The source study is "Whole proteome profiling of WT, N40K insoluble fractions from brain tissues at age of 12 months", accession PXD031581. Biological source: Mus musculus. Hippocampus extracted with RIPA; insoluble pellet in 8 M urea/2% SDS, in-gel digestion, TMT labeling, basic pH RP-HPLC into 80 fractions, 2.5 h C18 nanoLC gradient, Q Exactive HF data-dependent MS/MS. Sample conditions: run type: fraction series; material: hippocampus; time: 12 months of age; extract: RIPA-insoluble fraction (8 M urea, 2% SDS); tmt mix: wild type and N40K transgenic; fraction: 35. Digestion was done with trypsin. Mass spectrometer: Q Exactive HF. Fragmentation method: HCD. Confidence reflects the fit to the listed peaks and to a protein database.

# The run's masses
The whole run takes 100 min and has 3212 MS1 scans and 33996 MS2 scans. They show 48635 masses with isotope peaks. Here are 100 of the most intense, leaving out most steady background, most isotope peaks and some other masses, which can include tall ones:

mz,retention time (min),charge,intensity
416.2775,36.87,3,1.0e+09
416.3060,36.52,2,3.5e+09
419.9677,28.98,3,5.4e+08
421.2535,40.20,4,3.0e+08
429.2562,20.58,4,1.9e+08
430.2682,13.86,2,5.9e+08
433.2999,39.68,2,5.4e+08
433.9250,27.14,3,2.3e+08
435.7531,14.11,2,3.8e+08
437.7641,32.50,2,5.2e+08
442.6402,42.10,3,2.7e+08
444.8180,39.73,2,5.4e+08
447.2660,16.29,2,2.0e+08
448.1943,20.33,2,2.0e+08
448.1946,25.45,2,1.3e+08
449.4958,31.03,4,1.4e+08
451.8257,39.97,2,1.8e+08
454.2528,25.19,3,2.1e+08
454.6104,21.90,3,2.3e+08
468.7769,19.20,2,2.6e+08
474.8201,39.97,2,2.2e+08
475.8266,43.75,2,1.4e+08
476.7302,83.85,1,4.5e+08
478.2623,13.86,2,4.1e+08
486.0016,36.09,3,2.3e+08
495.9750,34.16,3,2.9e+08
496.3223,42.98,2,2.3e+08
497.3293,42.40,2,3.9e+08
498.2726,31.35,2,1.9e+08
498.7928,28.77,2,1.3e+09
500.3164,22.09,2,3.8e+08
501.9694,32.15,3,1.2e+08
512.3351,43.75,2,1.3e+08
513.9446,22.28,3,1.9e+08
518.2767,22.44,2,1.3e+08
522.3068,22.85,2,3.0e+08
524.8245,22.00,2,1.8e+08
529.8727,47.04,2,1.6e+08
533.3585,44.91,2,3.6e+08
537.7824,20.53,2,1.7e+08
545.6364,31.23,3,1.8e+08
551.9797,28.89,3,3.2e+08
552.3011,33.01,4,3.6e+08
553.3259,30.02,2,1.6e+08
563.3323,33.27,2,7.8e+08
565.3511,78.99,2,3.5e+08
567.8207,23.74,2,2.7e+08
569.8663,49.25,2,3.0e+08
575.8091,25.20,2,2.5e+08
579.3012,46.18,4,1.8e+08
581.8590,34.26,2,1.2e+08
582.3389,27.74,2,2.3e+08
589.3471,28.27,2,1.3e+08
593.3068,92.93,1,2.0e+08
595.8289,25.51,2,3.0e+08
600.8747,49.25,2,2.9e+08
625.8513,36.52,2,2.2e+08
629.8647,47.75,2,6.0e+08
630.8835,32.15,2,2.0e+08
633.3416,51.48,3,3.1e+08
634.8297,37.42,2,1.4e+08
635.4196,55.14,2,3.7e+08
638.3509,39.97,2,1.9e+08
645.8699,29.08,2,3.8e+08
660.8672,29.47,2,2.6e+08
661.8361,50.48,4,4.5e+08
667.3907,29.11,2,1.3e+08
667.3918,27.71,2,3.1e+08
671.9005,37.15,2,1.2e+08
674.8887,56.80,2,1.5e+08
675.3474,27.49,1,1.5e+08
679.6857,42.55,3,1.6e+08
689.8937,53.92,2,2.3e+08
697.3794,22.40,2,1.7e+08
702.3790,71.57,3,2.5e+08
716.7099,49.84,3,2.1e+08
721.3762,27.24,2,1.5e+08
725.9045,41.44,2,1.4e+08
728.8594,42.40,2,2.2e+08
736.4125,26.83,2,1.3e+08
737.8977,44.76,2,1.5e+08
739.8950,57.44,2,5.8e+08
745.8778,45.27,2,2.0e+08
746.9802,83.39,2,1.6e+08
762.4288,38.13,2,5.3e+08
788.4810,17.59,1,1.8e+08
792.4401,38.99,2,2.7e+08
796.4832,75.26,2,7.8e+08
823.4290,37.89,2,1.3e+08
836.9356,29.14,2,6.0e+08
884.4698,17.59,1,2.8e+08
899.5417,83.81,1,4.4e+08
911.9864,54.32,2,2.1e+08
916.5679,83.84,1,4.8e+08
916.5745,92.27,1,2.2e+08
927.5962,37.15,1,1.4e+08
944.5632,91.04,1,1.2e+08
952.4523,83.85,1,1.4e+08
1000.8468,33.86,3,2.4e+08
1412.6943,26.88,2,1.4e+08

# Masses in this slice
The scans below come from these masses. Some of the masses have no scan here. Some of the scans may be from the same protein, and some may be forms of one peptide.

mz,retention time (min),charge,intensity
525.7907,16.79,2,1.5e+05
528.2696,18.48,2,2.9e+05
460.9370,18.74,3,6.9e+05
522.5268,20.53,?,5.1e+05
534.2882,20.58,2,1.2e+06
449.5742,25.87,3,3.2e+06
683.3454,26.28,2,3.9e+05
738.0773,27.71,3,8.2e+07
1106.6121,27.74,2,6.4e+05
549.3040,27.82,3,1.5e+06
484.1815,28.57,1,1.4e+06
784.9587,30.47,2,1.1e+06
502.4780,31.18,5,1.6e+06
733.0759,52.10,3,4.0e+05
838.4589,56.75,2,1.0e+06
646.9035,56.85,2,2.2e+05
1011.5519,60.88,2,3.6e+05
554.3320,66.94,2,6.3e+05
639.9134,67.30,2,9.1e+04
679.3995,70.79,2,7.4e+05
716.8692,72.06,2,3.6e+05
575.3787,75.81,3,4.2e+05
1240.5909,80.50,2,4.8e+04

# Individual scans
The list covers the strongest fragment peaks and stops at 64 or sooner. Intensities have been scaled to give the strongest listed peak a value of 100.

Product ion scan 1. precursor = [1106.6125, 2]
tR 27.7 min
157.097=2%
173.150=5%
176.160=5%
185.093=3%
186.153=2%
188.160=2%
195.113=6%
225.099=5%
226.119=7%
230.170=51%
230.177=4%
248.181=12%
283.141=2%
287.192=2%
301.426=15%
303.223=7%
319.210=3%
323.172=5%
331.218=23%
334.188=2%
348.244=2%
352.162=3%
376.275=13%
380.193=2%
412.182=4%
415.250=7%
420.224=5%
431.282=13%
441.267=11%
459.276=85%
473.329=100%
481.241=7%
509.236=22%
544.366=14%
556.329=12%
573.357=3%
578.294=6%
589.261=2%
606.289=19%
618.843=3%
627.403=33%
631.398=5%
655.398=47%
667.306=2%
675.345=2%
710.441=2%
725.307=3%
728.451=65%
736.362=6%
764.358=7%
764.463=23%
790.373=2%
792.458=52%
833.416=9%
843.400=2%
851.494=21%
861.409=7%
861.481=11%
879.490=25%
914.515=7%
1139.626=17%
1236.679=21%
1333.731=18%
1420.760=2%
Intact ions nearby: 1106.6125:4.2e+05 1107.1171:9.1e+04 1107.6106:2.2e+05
Peak labels: 376.28 [y1 +K[+229.1629]], 473.33 [y2 +P], 544.37 [y3 +A], 631.40 [y4 +S], 728.45 [y5 +P], 914.52 [y7 +GE], 1139.63 [y9 +PQ], 1236.68 [y10 +P], 618.84 [y10++], 1333.73 [y11 +P], 1420.76 [y12 +S], 331.22 [b1 +[+229.1629]-T], 459.28 [b2 +Q], 556.33 [b3 +P], 655.40 [b4 +V], 792.46 [b5 +H], 879.49 [b6 +S], 710.44 [y5-H2O], 441.27 [b2-H2O], 861.48 [b6-H2O], 303.22 [a1], 431.28 [a2], 627.40 [a4], 764.46 [a5], 851.49 [a6], 157.10 [internal-SP-CO], 185.09 [internal-SP], 195.11 [internal-PP], 225.10 [internal-HS], 226.12 [internal-QP], 283.14 [internal-PQG], 323.17 [internal-PPQ], 334.19 [internal-PVH], 380.19 [internal-PPQG], 412.18 [internal-PQGE], 420.22 [internal-PPPQ], 509.24 [internal-PPQGE], 606.29 [internal-PPPQGE], 230.17 [intact tag]
Interpretation: [+229.1629]-TQPVHSPPPQGEPSAPK[+229.1629]
Estimated confidence: high, 99%
Next best: n/a

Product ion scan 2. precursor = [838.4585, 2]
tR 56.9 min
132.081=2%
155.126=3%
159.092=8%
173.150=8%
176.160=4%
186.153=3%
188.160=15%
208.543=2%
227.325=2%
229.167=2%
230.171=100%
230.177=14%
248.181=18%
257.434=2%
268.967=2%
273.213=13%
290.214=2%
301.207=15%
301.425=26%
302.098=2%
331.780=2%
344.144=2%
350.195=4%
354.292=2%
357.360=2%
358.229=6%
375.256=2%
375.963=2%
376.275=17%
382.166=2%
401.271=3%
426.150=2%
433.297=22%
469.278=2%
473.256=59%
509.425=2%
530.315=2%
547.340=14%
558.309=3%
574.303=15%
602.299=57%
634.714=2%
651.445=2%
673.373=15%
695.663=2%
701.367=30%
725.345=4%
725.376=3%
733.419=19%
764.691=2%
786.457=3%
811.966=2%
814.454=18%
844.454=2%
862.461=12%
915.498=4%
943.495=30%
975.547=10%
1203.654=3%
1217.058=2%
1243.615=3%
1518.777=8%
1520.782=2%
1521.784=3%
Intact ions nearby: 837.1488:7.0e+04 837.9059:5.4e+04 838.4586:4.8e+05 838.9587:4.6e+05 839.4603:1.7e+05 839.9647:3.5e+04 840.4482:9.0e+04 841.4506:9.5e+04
Peak labels: 376.28 [y1 +K[+229.1629]], 433.30 [y2 +G], 547.34 [y3 +N], 733.42 [y4 +W], 862.46 [y5 +E], 975.55 [y6 +L], 1203.65 [y8 +EV], 301.21 [b1 +[+229.1629]-A], 358.23 [b2 +G], 473.26 [b3 +D], 602.30 [b4 +E], 701.37 [b5 +V], 814.45 [b6 +L], 943.50 [b7 +E], 1243.62 [b9 +WN], 530.32 [y3-NH3], 844.45 [y5-H2O], 273.21 [a1], 574.30 [a4], 673.37 [a5], 786.46 [a6], 915.50 [a7], 302.10 [internal-GDE], 344.14 [internal-DEV], 159.09 [imm(W)], 230.17 [intact tag]
Interpretation: [+229.1629]-AGDEVLEWNGK[+229.1629]
Estimated confidence: high, 99%
Next best: n/a

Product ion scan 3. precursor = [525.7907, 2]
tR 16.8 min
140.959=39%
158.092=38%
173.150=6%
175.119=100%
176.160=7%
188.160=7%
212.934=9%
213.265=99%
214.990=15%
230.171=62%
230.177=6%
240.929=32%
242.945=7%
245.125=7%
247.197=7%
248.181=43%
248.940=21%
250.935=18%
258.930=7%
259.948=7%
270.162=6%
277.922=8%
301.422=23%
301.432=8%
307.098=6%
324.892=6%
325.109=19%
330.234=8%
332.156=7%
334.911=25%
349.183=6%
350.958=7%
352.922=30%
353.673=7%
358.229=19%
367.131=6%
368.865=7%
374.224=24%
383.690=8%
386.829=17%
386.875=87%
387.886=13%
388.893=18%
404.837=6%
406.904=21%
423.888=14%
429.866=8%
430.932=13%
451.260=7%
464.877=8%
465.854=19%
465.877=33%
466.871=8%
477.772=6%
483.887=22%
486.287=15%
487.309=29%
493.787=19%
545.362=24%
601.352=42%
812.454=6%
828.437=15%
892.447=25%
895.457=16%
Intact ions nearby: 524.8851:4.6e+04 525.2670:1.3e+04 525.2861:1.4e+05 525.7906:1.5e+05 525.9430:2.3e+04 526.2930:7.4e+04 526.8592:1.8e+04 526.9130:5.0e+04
Peak labels: 175.12 [y1 +R], 349.18 [y3 +SS], 374.22 [b2 +[+229.1629]-GS], 487.31 [b3 +L], 601.35 [b4 +N], 158.09 [y1-NH3], 245.13 [y2-NH3], 332.16 [y3-NH3], 230.17 [intact tag]
Interpretation: [+229.1629]-GSLNTSSR
Estimated confidence: high, 98%
Next best: n/a

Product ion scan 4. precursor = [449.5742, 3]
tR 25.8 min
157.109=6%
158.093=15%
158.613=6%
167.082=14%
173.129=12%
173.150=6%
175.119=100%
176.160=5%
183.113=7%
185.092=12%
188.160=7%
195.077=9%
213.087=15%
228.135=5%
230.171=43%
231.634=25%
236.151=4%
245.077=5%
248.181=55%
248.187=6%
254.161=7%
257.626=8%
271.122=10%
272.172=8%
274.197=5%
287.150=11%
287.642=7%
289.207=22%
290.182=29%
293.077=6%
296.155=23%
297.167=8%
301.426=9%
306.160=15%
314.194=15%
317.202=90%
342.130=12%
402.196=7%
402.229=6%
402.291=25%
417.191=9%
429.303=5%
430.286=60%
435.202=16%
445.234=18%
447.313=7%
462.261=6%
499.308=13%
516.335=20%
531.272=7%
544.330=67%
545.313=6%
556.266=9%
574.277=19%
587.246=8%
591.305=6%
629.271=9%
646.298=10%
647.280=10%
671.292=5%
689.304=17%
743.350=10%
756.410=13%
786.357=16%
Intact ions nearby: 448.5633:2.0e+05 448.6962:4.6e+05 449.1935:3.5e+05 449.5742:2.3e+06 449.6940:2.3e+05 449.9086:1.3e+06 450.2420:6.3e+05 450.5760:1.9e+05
Peak labels: 175.12 [y1 +R], 462.26 [y3 +MR], 231.63 [y3++], 591.31 [y4 +E], 296.16 [y4++], 402.20 [y6++ +PD], 317.20 [b1 +[+229.1629]-S], 430.29 [b2 +L], 544.33 [b3 +N], 756.41 [b5 +PD], 157.11 [y1-H2O], 158.09 [y1-NH3], 314.19 [y2-NH3], 445.23 [y3-NH3], 574.28 [y4-NH3], 287.15 [y4-H2O++], 287.64 [y4-NH3++], 689.30 [y5-NH3], 786.36 [y6-NH3], 289.21 [a1], 402.29 [a2], 516.34 [a3], 185.09 [internal-PD-CO], 213.09 [internal-PD], 228.14 [internal-LN], 245.08 [internal-DE], 342.13 [internal-PDE], 417.19 [internal-EMR], 629.27 [internal-PDEMR], 230.17 [intact tag]
Interpretation: [+229.1629]-SLNPDEMRR
Estimated confidence: high, 99%
Next best: n/a

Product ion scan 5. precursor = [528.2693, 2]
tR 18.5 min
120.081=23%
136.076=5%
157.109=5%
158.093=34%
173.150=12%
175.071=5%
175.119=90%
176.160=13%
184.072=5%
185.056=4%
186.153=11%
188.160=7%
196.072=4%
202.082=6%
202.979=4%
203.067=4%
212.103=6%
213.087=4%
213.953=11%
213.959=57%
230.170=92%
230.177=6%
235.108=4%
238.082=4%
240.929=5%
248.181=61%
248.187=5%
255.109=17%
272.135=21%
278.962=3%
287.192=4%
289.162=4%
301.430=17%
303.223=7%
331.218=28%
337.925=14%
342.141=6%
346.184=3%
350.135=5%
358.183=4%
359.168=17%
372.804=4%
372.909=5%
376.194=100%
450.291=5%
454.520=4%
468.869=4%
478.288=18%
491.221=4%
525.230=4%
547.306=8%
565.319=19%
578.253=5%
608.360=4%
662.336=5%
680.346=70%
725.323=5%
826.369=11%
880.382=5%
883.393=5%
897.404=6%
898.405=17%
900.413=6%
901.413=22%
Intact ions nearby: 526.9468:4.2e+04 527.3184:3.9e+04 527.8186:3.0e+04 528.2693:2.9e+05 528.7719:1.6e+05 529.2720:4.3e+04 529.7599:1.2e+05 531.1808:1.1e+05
Peak labels: 175.12 [y1 +R], 289.16 [y2 +N], 376.19 [y3 +S], 491.22 [y4 +D], 578.25 [y5 +S], 725.32 [y6 +F], 331.22 [b1 +[+229.1629]-T], 478.29 [b2 +F], 565.32 [b3 +S], 680.35 [b4 +D], 157.11 [y1-H2O], 158.09 [y1-NH3], 272.14 [y2-NH3], 358.18 [y3-H2O], 359.17 [y3-NH3], 547.31 [b3-H2O], 662.34 [b4-H2O], 303.22 [a1], 450.29 [a2], 175.07 [internal-SD-CO], 184.07 [internal-SN-H2O], 185.06 [internal-SD-H2O], 202.08 [internal-SN], 203.07 [internal-SD], 235.11 [internal-FS], 350.14 [internal-FSD], 120.08 [imm(F)], 230.17 [intact tag]
Interpretation: [+229.1629]-TFSDSNR
Estimated confidence: high, 99%
Next best: n/a

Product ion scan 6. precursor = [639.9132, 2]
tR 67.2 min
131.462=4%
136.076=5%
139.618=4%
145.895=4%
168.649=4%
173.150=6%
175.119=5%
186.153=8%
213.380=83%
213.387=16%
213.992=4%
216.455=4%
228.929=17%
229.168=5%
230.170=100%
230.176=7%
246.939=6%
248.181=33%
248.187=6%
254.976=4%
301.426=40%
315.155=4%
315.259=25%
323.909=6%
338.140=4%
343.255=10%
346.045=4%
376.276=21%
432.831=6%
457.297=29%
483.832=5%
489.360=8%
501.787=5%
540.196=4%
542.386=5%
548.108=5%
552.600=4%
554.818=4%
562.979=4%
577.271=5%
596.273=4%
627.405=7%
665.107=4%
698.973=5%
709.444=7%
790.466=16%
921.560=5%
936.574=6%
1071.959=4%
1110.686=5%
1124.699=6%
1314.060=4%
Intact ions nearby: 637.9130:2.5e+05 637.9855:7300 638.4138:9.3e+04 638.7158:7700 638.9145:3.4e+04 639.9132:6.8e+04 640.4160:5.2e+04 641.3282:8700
Peak labels: 376.28 [y1 +K[+229.1629]], 489.36 [y2 +I], 709.44 [y4 +GY], 936.57 [y6 +NI], 343.26 [b1 +[+229.1629]-L], 457.30 [b2 +N], 627.41 [b4 +IG], 790.47 [b5 +Y], 315.26 [a1], 542.39 [a3], 136.08 [imm(Y)], 230.17 [intact tag]
Interpretation: [+229.1629]-LNIGYIK[+229.1629]
Estimated confidence: high, 98%
Next best: n/a

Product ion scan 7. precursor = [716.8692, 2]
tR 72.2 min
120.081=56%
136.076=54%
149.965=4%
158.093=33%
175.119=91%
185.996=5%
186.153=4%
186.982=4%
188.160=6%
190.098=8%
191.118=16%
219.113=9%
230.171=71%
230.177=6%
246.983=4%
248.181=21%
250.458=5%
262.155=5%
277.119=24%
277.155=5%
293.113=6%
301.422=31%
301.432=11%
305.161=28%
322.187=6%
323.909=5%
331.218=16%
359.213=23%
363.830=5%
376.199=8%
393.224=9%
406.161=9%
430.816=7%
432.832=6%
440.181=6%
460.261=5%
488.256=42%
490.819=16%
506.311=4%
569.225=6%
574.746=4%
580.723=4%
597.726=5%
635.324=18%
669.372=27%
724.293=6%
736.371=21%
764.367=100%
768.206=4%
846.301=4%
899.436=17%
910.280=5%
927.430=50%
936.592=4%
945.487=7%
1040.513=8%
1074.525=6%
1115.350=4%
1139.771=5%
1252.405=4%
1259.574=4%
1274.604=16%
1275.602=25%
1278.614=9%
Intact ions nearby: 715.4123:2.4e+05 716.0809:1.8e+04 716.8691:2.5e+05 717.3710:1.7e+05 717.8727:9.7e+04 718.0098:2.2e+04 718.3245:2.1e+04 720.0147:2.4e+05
Peak labels: 175.12 [y1 +R], 322.19 [y2 +F], 393.22 [y3 +A], 506.31 [y4 +I], 669.37 [y5 +Y], 945.49 [y7 +FE], 1074.53 [y8 +E], 359.21 [b1 +[+229.1629]-E], 488.26 [b2 +E], 635.32 [b3 +F], 764.37 [b4 +E], 927.43 [b5 +Y], 1040.51 [b6 +I], 158.09 [y1-NH3], 305.16 [y2-NH3], 376.20 [y3-NH3], 331.22 [a1], 460.26 [a2], 736.37 [a4], 899.44 [a5], 191.12 [internal-AF-CO], 219.11 [internal-AF], 277.12 [internal-EF], 277.16 [internal-YI], 293.11 [internal-EY], 406.16 [internal-EFE], 440.18 [internal-FEY], 569.23 [internal-EFEY], 120.08 [imm(F)], 136.08 [imm(Y)], 230.17 [intact tag]
Interpretation: [+229.1629]-EEFEYIAFR
Estimated confidence: high, 99%
Next best: n/a

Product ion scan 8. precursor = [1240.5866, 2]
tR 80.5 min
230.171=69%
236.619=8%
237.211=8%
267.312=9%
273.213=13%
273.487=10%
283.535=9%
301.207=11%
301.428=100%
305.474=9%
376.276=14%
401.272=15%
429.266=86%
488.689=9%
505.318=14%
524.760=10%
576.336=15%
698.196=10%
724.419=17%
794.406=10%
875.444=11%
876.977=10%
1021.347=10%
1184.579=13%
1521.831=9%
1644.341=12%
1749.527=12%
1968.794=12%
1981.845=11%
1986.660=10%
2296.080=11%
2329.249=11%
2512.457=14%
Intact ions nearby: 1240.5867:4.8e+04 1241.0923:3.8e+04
Peak labels: 376.28 [y1 +K[+229.1629]], 505.32 [y2 +E], 794.41 [y5 +SSD], 1184.58 [y8 +GFW], 301.21 [b1 +[+229.1629]-A], 429.27 [b2 +Q], 576.34 [b3 +F], 875.44 [b6 +PSD], 273.21 [a1], 401.27 [a2], 230.17 [intact tag]
Interpretation: [+229.1629]-AQFPSDEEYGFWSSDEK[+229.1629]
Estimated confidence: high, 99%
Next best: n/a

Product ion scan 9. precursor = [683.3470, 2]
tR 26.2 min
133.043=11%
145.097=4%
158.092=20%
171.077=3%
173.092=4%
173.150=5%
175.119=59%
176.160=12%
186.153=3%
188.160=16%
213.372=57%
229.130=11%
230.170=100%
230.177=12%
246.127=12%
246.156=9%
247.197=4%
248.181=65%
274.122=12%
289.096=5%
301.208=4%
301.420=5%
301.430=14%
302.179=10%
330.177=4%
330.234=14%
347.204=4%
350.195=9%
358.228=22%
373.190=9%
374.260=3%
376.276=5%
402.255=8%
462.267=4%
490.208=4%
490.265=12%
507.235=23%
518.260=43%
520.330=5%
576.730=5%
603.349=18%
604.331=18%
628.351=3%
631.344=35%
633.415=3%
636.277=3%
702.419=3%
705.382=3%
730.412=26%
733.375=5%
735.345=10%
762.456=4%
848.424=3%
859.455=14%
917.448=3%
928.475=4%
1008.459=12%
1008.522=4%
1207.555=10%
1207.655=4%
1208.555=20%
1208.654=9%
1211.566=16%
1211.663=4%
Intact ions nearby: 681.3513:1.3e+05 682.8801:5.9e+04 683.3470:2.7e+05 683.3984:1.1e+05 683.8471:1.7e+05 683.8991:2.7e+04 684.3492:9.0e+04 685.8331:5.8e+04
Peak labels: 175.12 [y1 +R], 246.16 [y2 +A], 347.20 [y3 +T], 507.24 [y4 +C[+57.0215]], 636.28 [y5 +E], 735.35 [y6 +V], 848.42 [y7 +I], 1008.46 [y8 +C[+57.0215]], 358.23 [b1 +[+229.1629]-Q], 518.26 [b2 +C[+57.0215]], 631.34 [b3 +I], 730.41 [b4 +V], 859.46 [b5 +E], 158.09 [y1-NH3], 229.13 [y2-NH3], 330.18 [y3-NH3], 490.21 [y4-NH3], 330.23 [a1], 490.27 [a2], 603.35 [a3], 702.42 [a4], 373.19 [internal-C[+57.0215]IV], 133.04 [imm(C(cam))], 230.17 [intact tag]
Interpretation: [+229.1629]-QC[+57.0215]IVEC[+57.0215]TAR
Estimated confidence: high, 99%
Next best: n/a

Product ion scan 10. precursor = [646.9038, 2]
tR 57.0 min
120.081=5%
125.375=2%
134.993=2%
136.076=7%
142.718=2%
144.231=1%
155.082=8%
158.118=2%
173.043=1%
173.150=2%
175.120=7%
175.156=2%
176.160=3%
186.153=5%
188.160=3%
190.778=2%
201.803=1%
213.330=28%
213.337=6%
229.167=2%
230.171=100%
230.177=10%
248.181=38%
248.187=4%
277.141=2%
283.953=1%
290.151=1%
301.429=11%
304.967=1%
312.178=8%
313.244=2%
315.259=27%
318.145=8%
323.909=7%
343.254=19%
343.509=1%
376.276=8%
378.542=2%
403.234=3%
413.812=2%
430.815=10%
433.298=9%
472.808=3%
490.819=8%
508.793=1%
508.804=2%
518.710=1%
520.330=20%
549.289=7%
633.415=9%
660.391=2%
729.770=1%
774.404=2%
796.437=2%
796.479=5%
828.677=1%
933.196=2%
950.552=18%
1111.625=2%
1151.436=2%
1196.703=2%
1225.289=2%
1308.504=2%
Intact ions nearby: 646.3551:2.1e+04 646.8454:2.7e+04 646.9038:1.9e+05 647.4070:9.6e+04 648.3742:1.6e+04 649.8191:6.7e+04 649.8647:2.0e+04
Peak labels: 376.28 [y1 +K[+229.1629]], 433.30 [y2 +G], 520.33 [y3 +S], 633.42 [y4 +L], 796.48 [y5 +Y], 950.55 [y7 +PG], 343.25 [b1 +[+229.1629]-L], 660.39 [b4 +PGY], 315.26 [a1], 318.15 [internal-PGY], 136.08 [imm(Y)], 230.17 [intact tag]
Interpretation: [+229.1629]-LPGYLSGK[+229.1629]
Estimated confidence: high, 99%
Next best: n/a

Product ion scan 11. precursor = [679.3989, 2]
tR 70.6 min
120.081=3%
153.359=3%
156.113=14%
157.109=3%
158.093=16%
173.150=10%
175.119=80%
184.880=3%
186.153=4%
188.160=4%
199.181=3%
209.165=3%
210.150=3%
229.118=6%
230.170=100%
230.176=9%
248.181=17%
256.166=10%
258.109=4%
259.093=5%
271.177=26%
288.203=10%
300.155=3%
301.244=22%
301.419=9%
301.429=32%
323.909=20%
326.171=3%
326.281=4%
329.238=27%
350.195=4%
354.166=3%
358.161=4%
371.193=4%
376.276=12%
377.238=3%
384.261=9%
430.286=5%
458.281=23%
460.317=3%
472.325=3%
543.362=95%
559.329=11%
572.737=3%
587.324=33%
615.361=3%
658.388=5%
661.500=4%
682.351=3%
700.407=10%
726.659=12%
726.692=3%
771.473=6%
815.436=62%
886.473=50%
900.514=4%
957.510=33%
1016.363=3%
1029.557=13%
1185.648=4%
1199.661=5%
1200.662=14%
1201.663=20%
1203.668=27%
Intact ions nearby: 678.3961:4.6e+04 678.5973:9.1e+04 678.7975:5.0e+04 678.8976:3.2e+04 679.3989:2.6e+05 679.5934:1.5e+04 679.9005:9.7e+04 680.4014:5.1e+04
Peak labels: 175.12 [y1 +R], 288.20 [y2 +L], 472.33 [y4 +AI], 543.36 [y5 +A], 658.39 [y6 +D], 771.47 [y7 +I], 900.51 [y8 +E], 1029.56 [y9 +E], 329.24 [b1 +[+229.1629]-V], 458.28 [b2 +E], 587.32 [b3 +E], 700.41 [b4 +I], 815.44 [b5 +D], 886.47 [b6 +A], 957.51 [b7 +A], 157.11 [y1-H2O], 158.09 [y1-NH3], 271.18 [y2-NH3], 384.26 [y3-NH3], 377.24 [y7-H2O++], 301.24 [a1], 430.29 [a2], 559.33 [a3], 229.12 [internal-ID], 256.17 [internal-AAI], 258.11 [internal-DAA], 259.09 [internal-EE], 300.16 [internal-IDA], 358.16 [internal-EID], 371.19 [internal-IDAA], 230.17 [intact tag]
Interpretation: [+229.1629]-VEEIDAAILR
Estimated confidence: high, 99%
Next best: n/a

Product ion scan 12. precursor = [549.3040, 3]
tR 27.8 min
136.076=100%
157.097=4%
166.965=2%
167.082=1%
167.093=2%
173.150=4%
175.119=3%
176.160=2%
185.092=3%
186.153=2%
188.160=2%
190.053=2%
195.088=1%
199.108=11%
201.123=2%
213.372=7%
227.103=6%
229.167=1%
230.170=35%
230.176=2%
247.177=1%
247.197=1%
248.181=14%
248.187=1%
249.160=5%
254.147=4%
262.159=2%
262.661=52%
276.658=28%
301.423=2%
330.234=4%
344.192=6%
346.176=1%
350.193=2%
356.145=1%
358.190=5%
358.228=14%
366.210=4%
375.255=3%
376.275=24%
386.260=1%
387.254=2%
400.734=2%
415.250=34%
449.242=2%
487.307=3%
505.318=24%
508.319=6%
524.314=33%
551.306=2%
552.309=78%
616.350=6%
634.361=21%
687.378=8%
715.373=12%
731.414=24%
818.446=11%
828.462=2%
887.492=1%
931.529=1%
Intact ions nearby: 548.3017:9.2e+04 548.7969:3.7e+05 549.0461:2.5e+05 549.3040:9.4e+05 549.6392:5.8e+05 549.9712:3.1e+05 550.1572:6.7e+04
Peak labels: 376.28 [y1 +K[+229.1629]], 505.32 [y2 +E], 634.36 [y3 +E], 731.41 [y4 +P], 366.21 [y4++], 818.45 [y5 +S], 931.53 [y6 +L], 358.23 [b1 +[+229.1629]-Q], 415.25 [b2 +G], 552.31 [b3 +H], 276.66 [b3++], 715.37 [b4 +Y], 358.19 [b4++], 828.46 [b5 +L], 487.31 [y2-H2O], 616.35 [y3-H2O], 449.24 [b6-H2O++], 330.23 [a1], 387.25 [a2], 524.31 [a3], 687.38 [a4], 157.10 [internal-SP-CO], 167.08 [internal-SP-H2O], 167.09 [internal-GH-CO], 185.09 [internal-SP], 195.09 [internal-GH], 199.11 [internal-PE-CO], 201.12 [internal-LS], 227.10 [internal-PE], 356.15 [internal-PEE], 136.08 [imm(Y)], 230.17 [intact tag]
Interpretation: [+229.1629]-QGHYLSPEEK[+229.1629]
Estimated confidence: high, 99%
Next best: n/a

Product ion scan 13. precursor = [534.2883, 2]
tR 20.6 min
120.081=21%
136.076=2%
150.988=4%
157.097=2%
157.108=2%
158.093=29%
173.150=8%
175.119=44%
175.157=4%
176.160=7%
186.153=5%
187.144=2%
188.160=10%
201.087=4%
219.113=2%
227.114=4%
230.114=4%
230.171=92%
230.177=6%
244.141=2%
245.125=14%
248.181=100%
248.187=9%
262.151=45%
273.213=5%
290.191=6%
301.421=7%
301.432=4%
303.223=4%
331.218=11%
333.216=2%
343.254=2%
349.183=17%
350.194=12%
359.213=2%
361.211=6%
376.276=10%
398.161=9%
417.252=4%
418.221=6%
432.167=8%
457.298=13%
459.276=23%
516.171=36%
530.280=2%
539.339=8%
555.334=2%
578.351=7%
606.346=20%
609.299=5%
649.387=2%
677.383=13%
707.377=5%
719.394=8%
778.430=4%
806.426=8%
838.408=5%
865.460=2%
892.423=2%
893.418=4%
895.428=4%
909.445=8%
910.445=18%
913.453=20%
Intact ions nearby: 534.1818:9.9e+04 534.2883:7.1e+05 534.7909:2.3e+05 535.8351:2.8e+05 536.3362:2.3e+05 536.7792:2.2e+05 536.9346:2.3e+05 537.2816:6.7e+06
Peak labels: 175.12 [y1 +R], 262.15 [y2 +S], 609.30 [y5 +FAE], 331.22 [b1 +[+229.1629]-T], 459.28 [b2 +Q], 606.35 [b3 +F], 677.38 [b4 +A], 806.43 [b5 +E], 157.11 [y1-H2O], 158.09 [y1-NH3], 244.14 [y2-H2O], 245.13 [y2-NH3], 303.22 [a1], 578.35 [a3], 649.39 [a4], 778.43 [a5], 120.08 [imm(F)], 230.17 [intact tag]
Interpretation: [+229.1629]-TQFAESR
Estimated confidence: high, 98%
Next best: n/a

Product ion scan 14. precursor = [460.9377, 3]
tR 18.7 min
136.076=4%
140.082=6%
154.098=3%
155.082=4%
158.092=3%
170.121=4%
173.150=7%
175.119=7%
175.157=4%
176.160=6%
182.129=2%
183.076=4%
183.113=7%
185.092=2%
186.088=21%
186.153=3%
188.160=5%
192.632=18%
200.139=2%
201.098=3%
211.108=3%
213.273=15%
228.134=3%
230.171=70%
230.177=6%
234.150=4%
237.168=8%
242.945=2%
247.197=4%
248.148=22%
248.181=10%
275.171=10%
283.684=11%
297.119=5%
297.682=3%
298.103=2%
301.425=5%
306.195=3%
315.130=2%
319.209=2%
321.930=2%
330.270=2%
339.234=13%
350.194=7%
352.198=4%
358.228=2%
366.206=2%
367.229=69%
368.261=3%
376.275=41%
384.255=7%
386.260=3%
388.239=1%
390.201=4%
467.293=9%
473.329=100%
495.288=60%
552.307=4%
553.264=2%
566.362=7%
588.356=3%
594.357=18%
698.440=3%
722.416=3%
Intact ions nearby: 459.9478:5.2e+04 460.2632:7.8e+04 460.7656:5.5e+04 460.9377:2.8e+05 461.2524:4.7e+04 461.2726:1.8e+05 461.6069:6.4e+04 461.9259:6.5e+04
Peak labels: 376.28 [y1 +K[+229.1629]], 473.33 [y2 +P], 237.17 [y2++], 588.36 [y3 +D], 367.23 [b1 +[+229.1629]-H], 495.29 [b2 +Q], 248.15 [b2++], 594.36 [b3 +V], 297.68 [b3++], 722.42 [b4 +Q], 339.23 [a1], 467.29 [a2], 566.36 [a3], 200.14 [internal-QV-CO], 228.13 [internal-QV], 315.13 [internal-QAD], 230.17 [intact tag]
Interpretation: [+229.1629]-HQVQADPK[+229.1629]
Estimated confidence: high, 99%
Next best: n/a

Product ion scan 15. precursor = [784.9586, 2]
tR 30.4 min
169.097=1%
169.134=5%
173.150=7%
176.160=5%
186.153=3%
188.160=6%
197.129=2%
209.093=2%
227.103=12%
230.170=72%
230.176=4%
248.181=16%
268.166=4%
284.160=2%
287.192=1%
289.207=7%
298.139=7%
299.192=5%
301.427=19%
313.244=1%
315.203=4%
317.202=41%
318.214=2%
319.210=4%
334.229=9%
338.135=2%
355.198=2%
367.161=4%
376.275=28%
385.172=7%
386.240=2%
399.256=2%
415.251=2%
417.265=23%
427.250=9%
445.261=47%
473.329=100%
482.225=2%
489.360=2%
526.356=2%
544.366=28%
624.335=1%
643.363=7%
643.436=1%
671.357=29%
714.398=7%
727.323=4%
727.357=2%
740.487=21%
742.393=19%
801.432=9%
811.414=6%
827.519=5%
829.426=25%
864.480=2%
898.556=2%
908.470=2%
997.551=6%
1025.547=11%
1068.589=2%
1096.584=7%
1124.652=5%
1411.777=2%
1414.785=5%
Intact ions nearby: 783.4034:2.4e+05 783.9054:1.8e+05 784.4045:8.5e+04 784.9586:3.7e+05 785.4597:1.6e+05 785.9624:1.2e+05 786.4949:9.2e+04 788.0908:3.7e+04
Peak labels: 376.28 [y1 +K[+229.1629]], 473.33 [y2 +P], 544.37 [y3 +A], 643.44 [y4 +V], 740.49 [y5 +P], 827.52 [y6 +S], 898.56 [y7 +A], 1124.65 [y9 +PE], 317.20 [b1 +[+229.1629]-S], 445.26 [b2 +Q], 671.36 [b4 +PE], 742.39 [b5 +A], 829.43 [b6 +S], 1025.55 [b8 +PV], 1096.58 [b9 +A], 526.36 [y3-H2O], 427.25 [b2-H2O], 811.41 [b6-H2O], 908.47 [b7-H2O], 289.21 [a1], 417.27 [a2], 643.36 [a4], 714.40 [a5], 801.43 [a6], 997.55 [a8], 1068.59 [a9], 169.10 [internal-AP], 169.13 [internal-PV-CO], 197.13 [internal-PV], 209.09 [internal-PE-H2O], 227.10 [internal-PE], 268.17 [internal-PVA], 284.16 [internal-SPV], 298.14 [internal-PEA], 355.20 [internal-ASPV], 385.17 [internal-PEAS], 482.23 [internal-PEASP], 230.17 [intact tag]
Interpretation: [+229.1629]-SQPEASPVAPK[+229.1629]
Estimated confidence: high, 99%
Next best: n/a

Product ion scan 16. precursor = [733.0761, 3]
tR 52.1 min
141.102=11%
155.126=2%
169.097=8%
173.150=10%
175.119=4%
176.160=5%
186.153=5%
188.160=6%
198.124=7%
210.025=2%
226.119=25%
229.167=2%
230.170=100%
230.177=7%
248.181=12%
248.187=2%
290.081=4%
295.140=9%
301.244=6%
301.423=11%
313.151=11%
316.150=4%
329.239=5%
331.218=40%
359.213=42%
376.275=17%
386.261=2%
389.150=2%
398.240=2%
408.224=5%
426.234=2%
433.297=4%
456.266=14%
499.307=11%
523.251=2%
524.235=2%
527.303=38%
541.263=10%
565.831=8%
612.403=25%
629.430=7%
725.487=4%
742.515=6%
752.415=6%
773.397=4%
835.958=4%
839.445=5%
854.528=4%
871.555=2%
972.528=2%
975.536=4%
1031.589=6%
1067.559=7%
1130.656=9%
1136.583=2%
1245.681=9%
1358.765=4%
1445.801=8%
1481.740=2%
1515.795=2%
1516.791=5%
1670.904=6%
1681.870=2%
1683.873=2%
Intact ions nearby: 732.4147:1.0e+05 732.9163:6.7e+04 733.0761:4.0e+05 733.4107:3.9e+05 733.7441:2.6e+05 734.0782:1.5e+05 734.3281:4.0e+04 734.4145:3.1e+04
Peak labels: 376.28 [y1 +K[+229.1629]], 629.43 [y3 +PR], 742.52 [y4 +L], 871.56 [y5 +E], 1031.59 [y6 +C[+57.0215]], 1130.66 [y7 +V], 565.83 [y7++], 1245.68 [y8 +D], 1358.77 [y9 +I], 1445.80 [y10 +S], 1670.90 [y12 +PQ], 835.96 [y12++], 359.21 [b1 +[+229.1629]-E], 456.27 [b2 +P], 527.30 [b3 +A], 752.42 [b5 +PQ], 839.45 [b6 +S], 1067.56 [b8 +ID], 612.40 [y3-NH3], 725.49 [y4-NH3], 854.53 [y5-NH3], 331.22 [a1], 499.31 [a3], 141.10 [internal-PA-CO], 169.10 [internal-PA], 198.12 [internal-PQ-CO], 226.12 [internal-PQ], 290.08 [internal-C[+57.0215]E], 295.14 [internal-PQS-H2O], 313.15 [internal-PQS], 316.15 [internal-SID], 389.15 [internal-VC[+57.0215]E], 426.23 [internal-PQSI], 541.26 [internal-PQSID], 230.17 [intact tag]
Interpretation: [+229.1629]-EPAPQSIDVC[+57.0215]ELPRK[+229.1629]
Estimated confidence: high, 99%
Next best: n/a

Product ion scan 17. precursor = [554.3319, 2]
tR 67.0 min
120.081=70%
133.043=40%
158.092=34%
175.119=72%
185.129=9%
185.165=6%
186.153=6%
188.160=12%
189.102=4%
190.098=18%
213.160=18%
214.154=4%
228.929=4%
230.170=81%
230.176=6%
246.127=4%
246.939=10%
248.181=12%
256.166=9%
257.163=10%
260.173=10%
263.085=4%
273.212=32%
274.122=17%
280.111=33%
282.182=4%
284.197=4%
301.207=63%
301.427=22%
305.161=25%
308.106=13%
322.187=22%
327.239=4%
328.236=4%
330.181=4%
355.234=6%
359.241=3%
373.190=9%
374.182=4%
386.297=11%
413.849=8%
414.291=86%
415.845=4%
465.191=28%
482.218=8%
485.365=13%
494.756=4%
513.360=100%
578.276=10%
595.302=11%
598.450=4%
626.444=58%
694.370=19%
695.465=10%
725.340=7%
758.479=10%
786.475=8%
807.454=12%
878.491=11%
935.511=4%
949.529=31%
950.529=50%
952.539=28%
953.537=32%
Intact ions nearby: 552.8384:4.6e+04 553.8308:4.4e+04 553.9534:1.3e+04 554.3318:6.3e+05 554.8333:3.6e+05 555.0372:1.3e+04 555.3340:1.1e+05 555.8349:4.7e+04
Peak labels: 175.12 [y1 +R], 322.19 [y2 +F], 482.22 [y3 +C[+57.0215]], 595.30 [y4 +L], 694.37 [y5 +V], 807.45 [y6 +I], 301.21 [b1 +[+229.1629]-A], 414.29 [b2 +I], 513.36 [b3 +V], 626.44 [b4 +L], 786.48 [b5 +C[+57.0215]], 158.09 [y1-NH3], 305.16 [y2-NH3], 465.19 [y3-NH3], 578.28 [y4-NH3], 273.21 [a1], 386.30 [a2], 485.37 [a3], 598.45 [a4], 758.48 [a5], 185.17 [internal-IV-CO], 213.16 [internal-IV], 246.13 [internal-LC[+57.0215]-CO], 274.12 [internal-LC[+57.0215]], 280.11 [internal-C[+57.0215]F-CO], 308.11 [internal-C[+57.0215]F], 373.19 [internal-VLC[+57.0215]], 120.08 [imm(F)], 133.04 [imm(C(cam))], 230.17 [intact tag]
Interpretation: [+229.1629]-AIVLC[+57.0215]FR
Estimated confidence: high, 99%
Next best: n/a

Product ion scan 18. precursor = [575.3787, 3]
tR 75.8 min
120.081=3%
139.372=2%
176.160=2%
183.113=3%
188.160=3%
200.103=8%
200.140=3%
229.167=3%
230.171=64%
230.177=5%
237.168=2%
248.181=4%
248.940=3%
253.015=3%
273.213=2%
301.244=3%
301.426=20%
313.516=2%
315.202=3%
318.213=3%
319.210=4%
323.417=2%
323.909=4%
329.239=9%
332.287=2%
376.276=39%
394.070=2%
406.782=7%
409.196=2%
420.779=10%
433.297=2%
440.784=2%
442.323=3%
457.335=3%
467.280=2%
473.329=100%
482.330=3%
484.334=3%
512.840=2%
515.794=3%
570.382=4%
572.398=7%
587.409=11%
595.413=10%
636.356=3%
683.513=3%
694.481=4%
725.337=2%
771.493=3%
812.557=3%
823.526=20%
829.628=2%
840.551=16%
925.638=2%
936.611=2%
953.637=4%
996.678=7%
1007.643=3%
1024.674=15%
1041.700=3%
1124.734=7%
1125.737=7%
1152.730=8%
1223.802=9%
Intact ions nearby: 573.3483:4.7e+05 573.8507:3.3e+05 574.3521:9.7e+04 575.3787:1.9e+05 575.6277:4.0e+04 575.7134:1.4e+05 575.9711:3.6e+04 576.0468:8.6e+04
Peak labels: 376.28 [y1 +K[+229.1629]], 473.33 [y2 +P], 237.17 [y2++], 572.40 [y3 +V], 771.49 [y5 +AQ], 840.55 [b5], 420.78 [b5++], 953.64 [b6 +I], 1024.67 [b7 +A], 512.84 [b7++], 1152.73 [b8 +Q], 482.33 [b2-NH3], 595.41 [b3-NH3], 694.48 [b4-NH3], 823.53 [b5-NH3], 936.61 [b6-NH3], 1007.64 [b7-NH3], 812.56 [a5], 925.64 [a6], 996.68 [a7], 1124.73 [a8], 200.10 [internal-AQ], 230.17 [intact tag], 1125.74 [a8 iso1]
Interpretation: [+229.1629]-LRLVEIAQVPK[+229.1629]
Estimated confidence: high, 99%
Next best: n/a

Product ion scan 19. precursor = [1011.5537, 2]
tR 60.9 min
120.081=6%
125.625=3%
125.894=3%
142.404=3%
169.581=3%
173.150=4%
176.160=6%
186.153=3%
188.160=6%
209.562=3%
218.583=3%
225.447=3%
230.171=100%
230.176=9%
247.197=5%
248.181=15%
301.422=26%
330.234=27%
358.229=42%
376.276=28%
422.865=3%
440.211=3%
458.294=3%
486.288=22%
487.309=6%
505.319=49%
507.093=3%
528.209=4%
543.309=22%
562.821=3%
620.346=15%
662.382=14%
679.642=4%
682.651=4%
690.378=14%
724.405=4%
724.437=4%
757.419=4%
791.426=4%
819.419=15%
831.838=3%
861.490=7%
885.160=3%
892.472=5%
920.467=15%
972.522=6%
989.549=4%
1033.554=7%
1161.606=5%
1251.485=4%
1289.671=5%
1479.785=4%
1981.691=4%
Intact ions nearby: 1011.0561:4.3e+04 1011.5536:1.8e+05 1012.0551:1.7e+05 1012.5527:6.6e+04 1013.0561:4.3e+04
Peak labels: 376.28 [y1 +K[+229.1629]], 505.32 [y2 +E], 620.35 [y3 +D], 861.49 [y5 +QI], 989.55 [y6 +Q], 1479.79 [y10], 358.23 [b1 +[+229.1629]-Q], 486.29 [b2 +Q], 543.31 [b3 +G], 690.38 [b4 +F], 819.42 [b5 +E], 920.47 [b6 +T], 1033.55 [b7 +L], 1161.61 [b8 +Q], 1289.67 [b9 +Q], 487.31 [y2-H2O], 972.52 [y6-NH3], 330.23 [a1], 458.29 [a2], 662.38 [a4], 791.43 [a5], 892.47 [a6], 120.08 [imm(F)], 230.17 [intact tag]
Interpretation: [+229.1629]-QQGFETLQQIDEK[+229.1629]
Estimated confidence: high, 99%
Next best: n/a

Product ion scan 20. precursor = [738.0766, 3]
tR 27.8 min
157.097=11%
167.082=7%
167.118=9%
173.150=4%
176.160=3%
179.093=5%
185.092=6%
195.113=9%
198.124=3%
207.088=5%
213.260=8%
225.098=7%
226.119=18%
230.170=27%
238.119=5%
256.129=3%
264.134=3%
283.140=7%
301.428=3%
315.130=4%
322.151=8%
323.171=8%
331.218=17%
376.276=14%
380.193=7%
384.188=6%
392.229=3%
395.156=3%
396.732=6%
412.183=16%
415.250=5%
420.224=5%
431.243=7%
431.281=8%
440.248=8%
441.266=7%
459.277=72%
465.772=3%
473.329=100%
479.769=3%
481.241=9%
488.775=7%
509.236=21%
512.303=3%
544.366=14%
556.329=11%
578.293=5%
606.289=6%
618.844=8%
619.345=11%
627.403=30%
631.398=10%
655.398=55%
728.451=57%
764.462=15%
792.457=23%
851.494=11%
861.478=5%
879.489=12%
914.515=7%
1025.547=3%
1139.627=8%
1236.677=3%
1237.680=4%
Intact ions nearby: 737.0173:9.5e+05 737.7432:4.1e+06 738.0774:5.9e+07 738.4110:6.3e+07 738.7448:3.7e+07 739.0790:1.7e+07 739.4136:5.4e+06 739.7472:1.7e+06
Same neutral mass as scan 1, at another charge and at about the same time. Recurring here: scan 1's y2, y3, y4, y5, y7, y9, y10 and y10++.
Peak labels: 376.28 [y1 +K[+229.1629]], 473.33 [y2 +P], 544.37 [y3 +A], 631.40 [y4 +S], 728.45 [y5 +P], 914.52 [y7 +GE], 1139.63 [y9 +PQ], 1236.68 [y10 +P], 618.84 [y10++], 331.22 [b1 +[+229.1629]-T], 459.28 [b2 +Q], 556.33 [b3 +P], 655.40 [b4 +V], 792.46 [b5 +H], 396.73 [b5++], 879.49 [b6 +S], 440.25 [b6++], 488.78 [b7++ +P], 1025.55 [y8-NH3], 441.27 [b2-H2O], 861.48 [b6-H2O], 431.24 [b6-H2O++], 479.77 [b7-H2O++], 431.28 [a2], 627.40 [a4], 764.46 [a5], 851.49 [a6], 157.10 [internal-SP-CO], 167.08 [internal-SP-H2O], 167.12 [internal-PP-CO], 185.09 [internal-SP], 195.11 [internal-PP], 198.12 [internal-QP-CO], 207.09 [internal-HS-H2O], 225.10 [internal-HS], 226.12 [internal-QP], 238.12 [internal-PSA-H2O], 256.13 [internal-PSA], 283.14 [internal-PQG], 315.13 [internal-QGE], 322.15 [internal-HSP], 323.17 [internal-PPQ], 380.19 [internal-PPQG], 412.18 [internal-PQGE], 420.22 [internal-PPPQ], 509.24 [internal-PPQGE], 606.29 [internal-PPPQGE], 230.17 [intact tag], 619.35 [y10++ iso1], 1237.68 [y10 iso1]
Interpretation: [+229.1629]-TQPVHSPPPQGEPSAPK[+229.1629]
Estimated confidence: high, 99%
Next best: n/a

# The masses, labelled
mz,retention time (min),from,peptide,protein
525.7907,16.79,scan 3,[+229.1629]-GSLNTSSR,Wwc2
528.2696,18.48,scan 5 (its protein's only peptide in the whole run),[+229.1629]-TFSDSNR,Ptpn13 (rests on one peptide)
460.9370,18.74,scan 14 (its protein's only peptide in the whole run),[+229.1629]-HQVQADPK[+229.1629],Rusf1 (rests on one peptide)
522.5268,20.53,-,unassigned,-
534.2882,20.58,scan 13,[+229.1629]-TQFAESR,Dst
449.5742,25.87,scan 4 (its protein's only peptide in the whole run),[+229.1629]-SLNPDEMRR,Kpna1 (rests on one peptide)
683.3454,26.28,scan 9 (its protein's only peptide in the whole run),[+229.1629]-QC[+57.0215]IVEC[+57.0215]TAR,Lyrm1 (rests on one peptide)
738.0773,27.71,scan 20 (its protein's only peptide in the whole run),[+229.1629]-TQPVHSPPPQGEPSAPK[+229.1629],Ncam1 (rests on one peptide)
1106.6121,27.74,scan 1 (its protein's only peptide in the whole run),[+229.1629]-TQPVHSPPPQGEPSAPK[+229.1629],Ncam1 (rests on one peptide)
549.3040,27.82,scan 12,[+229.1629]-QGHYLSPEEK[+229.1629],Dst
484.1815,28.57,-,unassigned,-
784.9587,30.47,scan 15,[+229.1629]-SQPEASPVAPK[+229.1629],Ttbk1
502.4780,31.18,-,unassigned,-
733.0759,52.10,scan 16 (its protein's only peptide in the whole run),[+229.1629]-EPAPQSIDVC[+57.0215]ELPRK[+229.1629],Tekt4 (rests on one peptide)
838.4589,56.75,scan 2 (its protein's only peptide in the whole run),[+229.1629]-AGDEVLEWNGK[+229.1629],Rims1 (rests on one peptide)
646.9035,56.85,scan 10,[+229.1629]-LPGYLSGK[+229.1629],Dst
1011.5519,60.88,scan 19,[+229.1629]-QQGFETLQQIDEK[+229.1629],Wwc2
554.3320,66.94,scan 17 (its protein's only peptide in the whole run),[+229.1629]-AIVLC[+57.0215]FR,Mon2 (rests on one peptide)
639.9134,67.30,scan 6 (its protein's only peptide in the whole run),[+229.1629]-LNIGYIK[+229.1629],Serpinb2 (rests on one peptide)
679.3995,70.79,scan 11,[+229.1629]-VEEIDAAILR,Dst
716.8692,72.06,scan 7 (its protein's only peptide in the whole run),[+229.1629]-EEFEYIAFR,Lnpk (rests on one peptide)
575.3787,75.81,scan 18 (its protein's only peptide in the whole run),[+229.1629]-LRLVEIAQVPK[+229.1629],Ugp2 (rests on one peptide)
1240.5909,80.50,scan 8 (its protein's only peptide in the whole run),[+229.1629]-AQFPSDEEYGFWSSDEK[+229.1629],Ipo13 (rests on one peptide)

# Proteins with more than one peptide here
- Scans 3 and 19: 2 peptides of Protein WWC2 (Wwc2, Q6NXJ0). These scans cover residues 193-205 and 451-458 of its 1187 residues.
- Scans 10, 11, 12 and 13: 4 peptides of Dystonin (Dst, Q91ZU6). These scans cover residues 3807-3816, 5642-5651, 7276-7283 and 7303-7309 of its 7393 residues.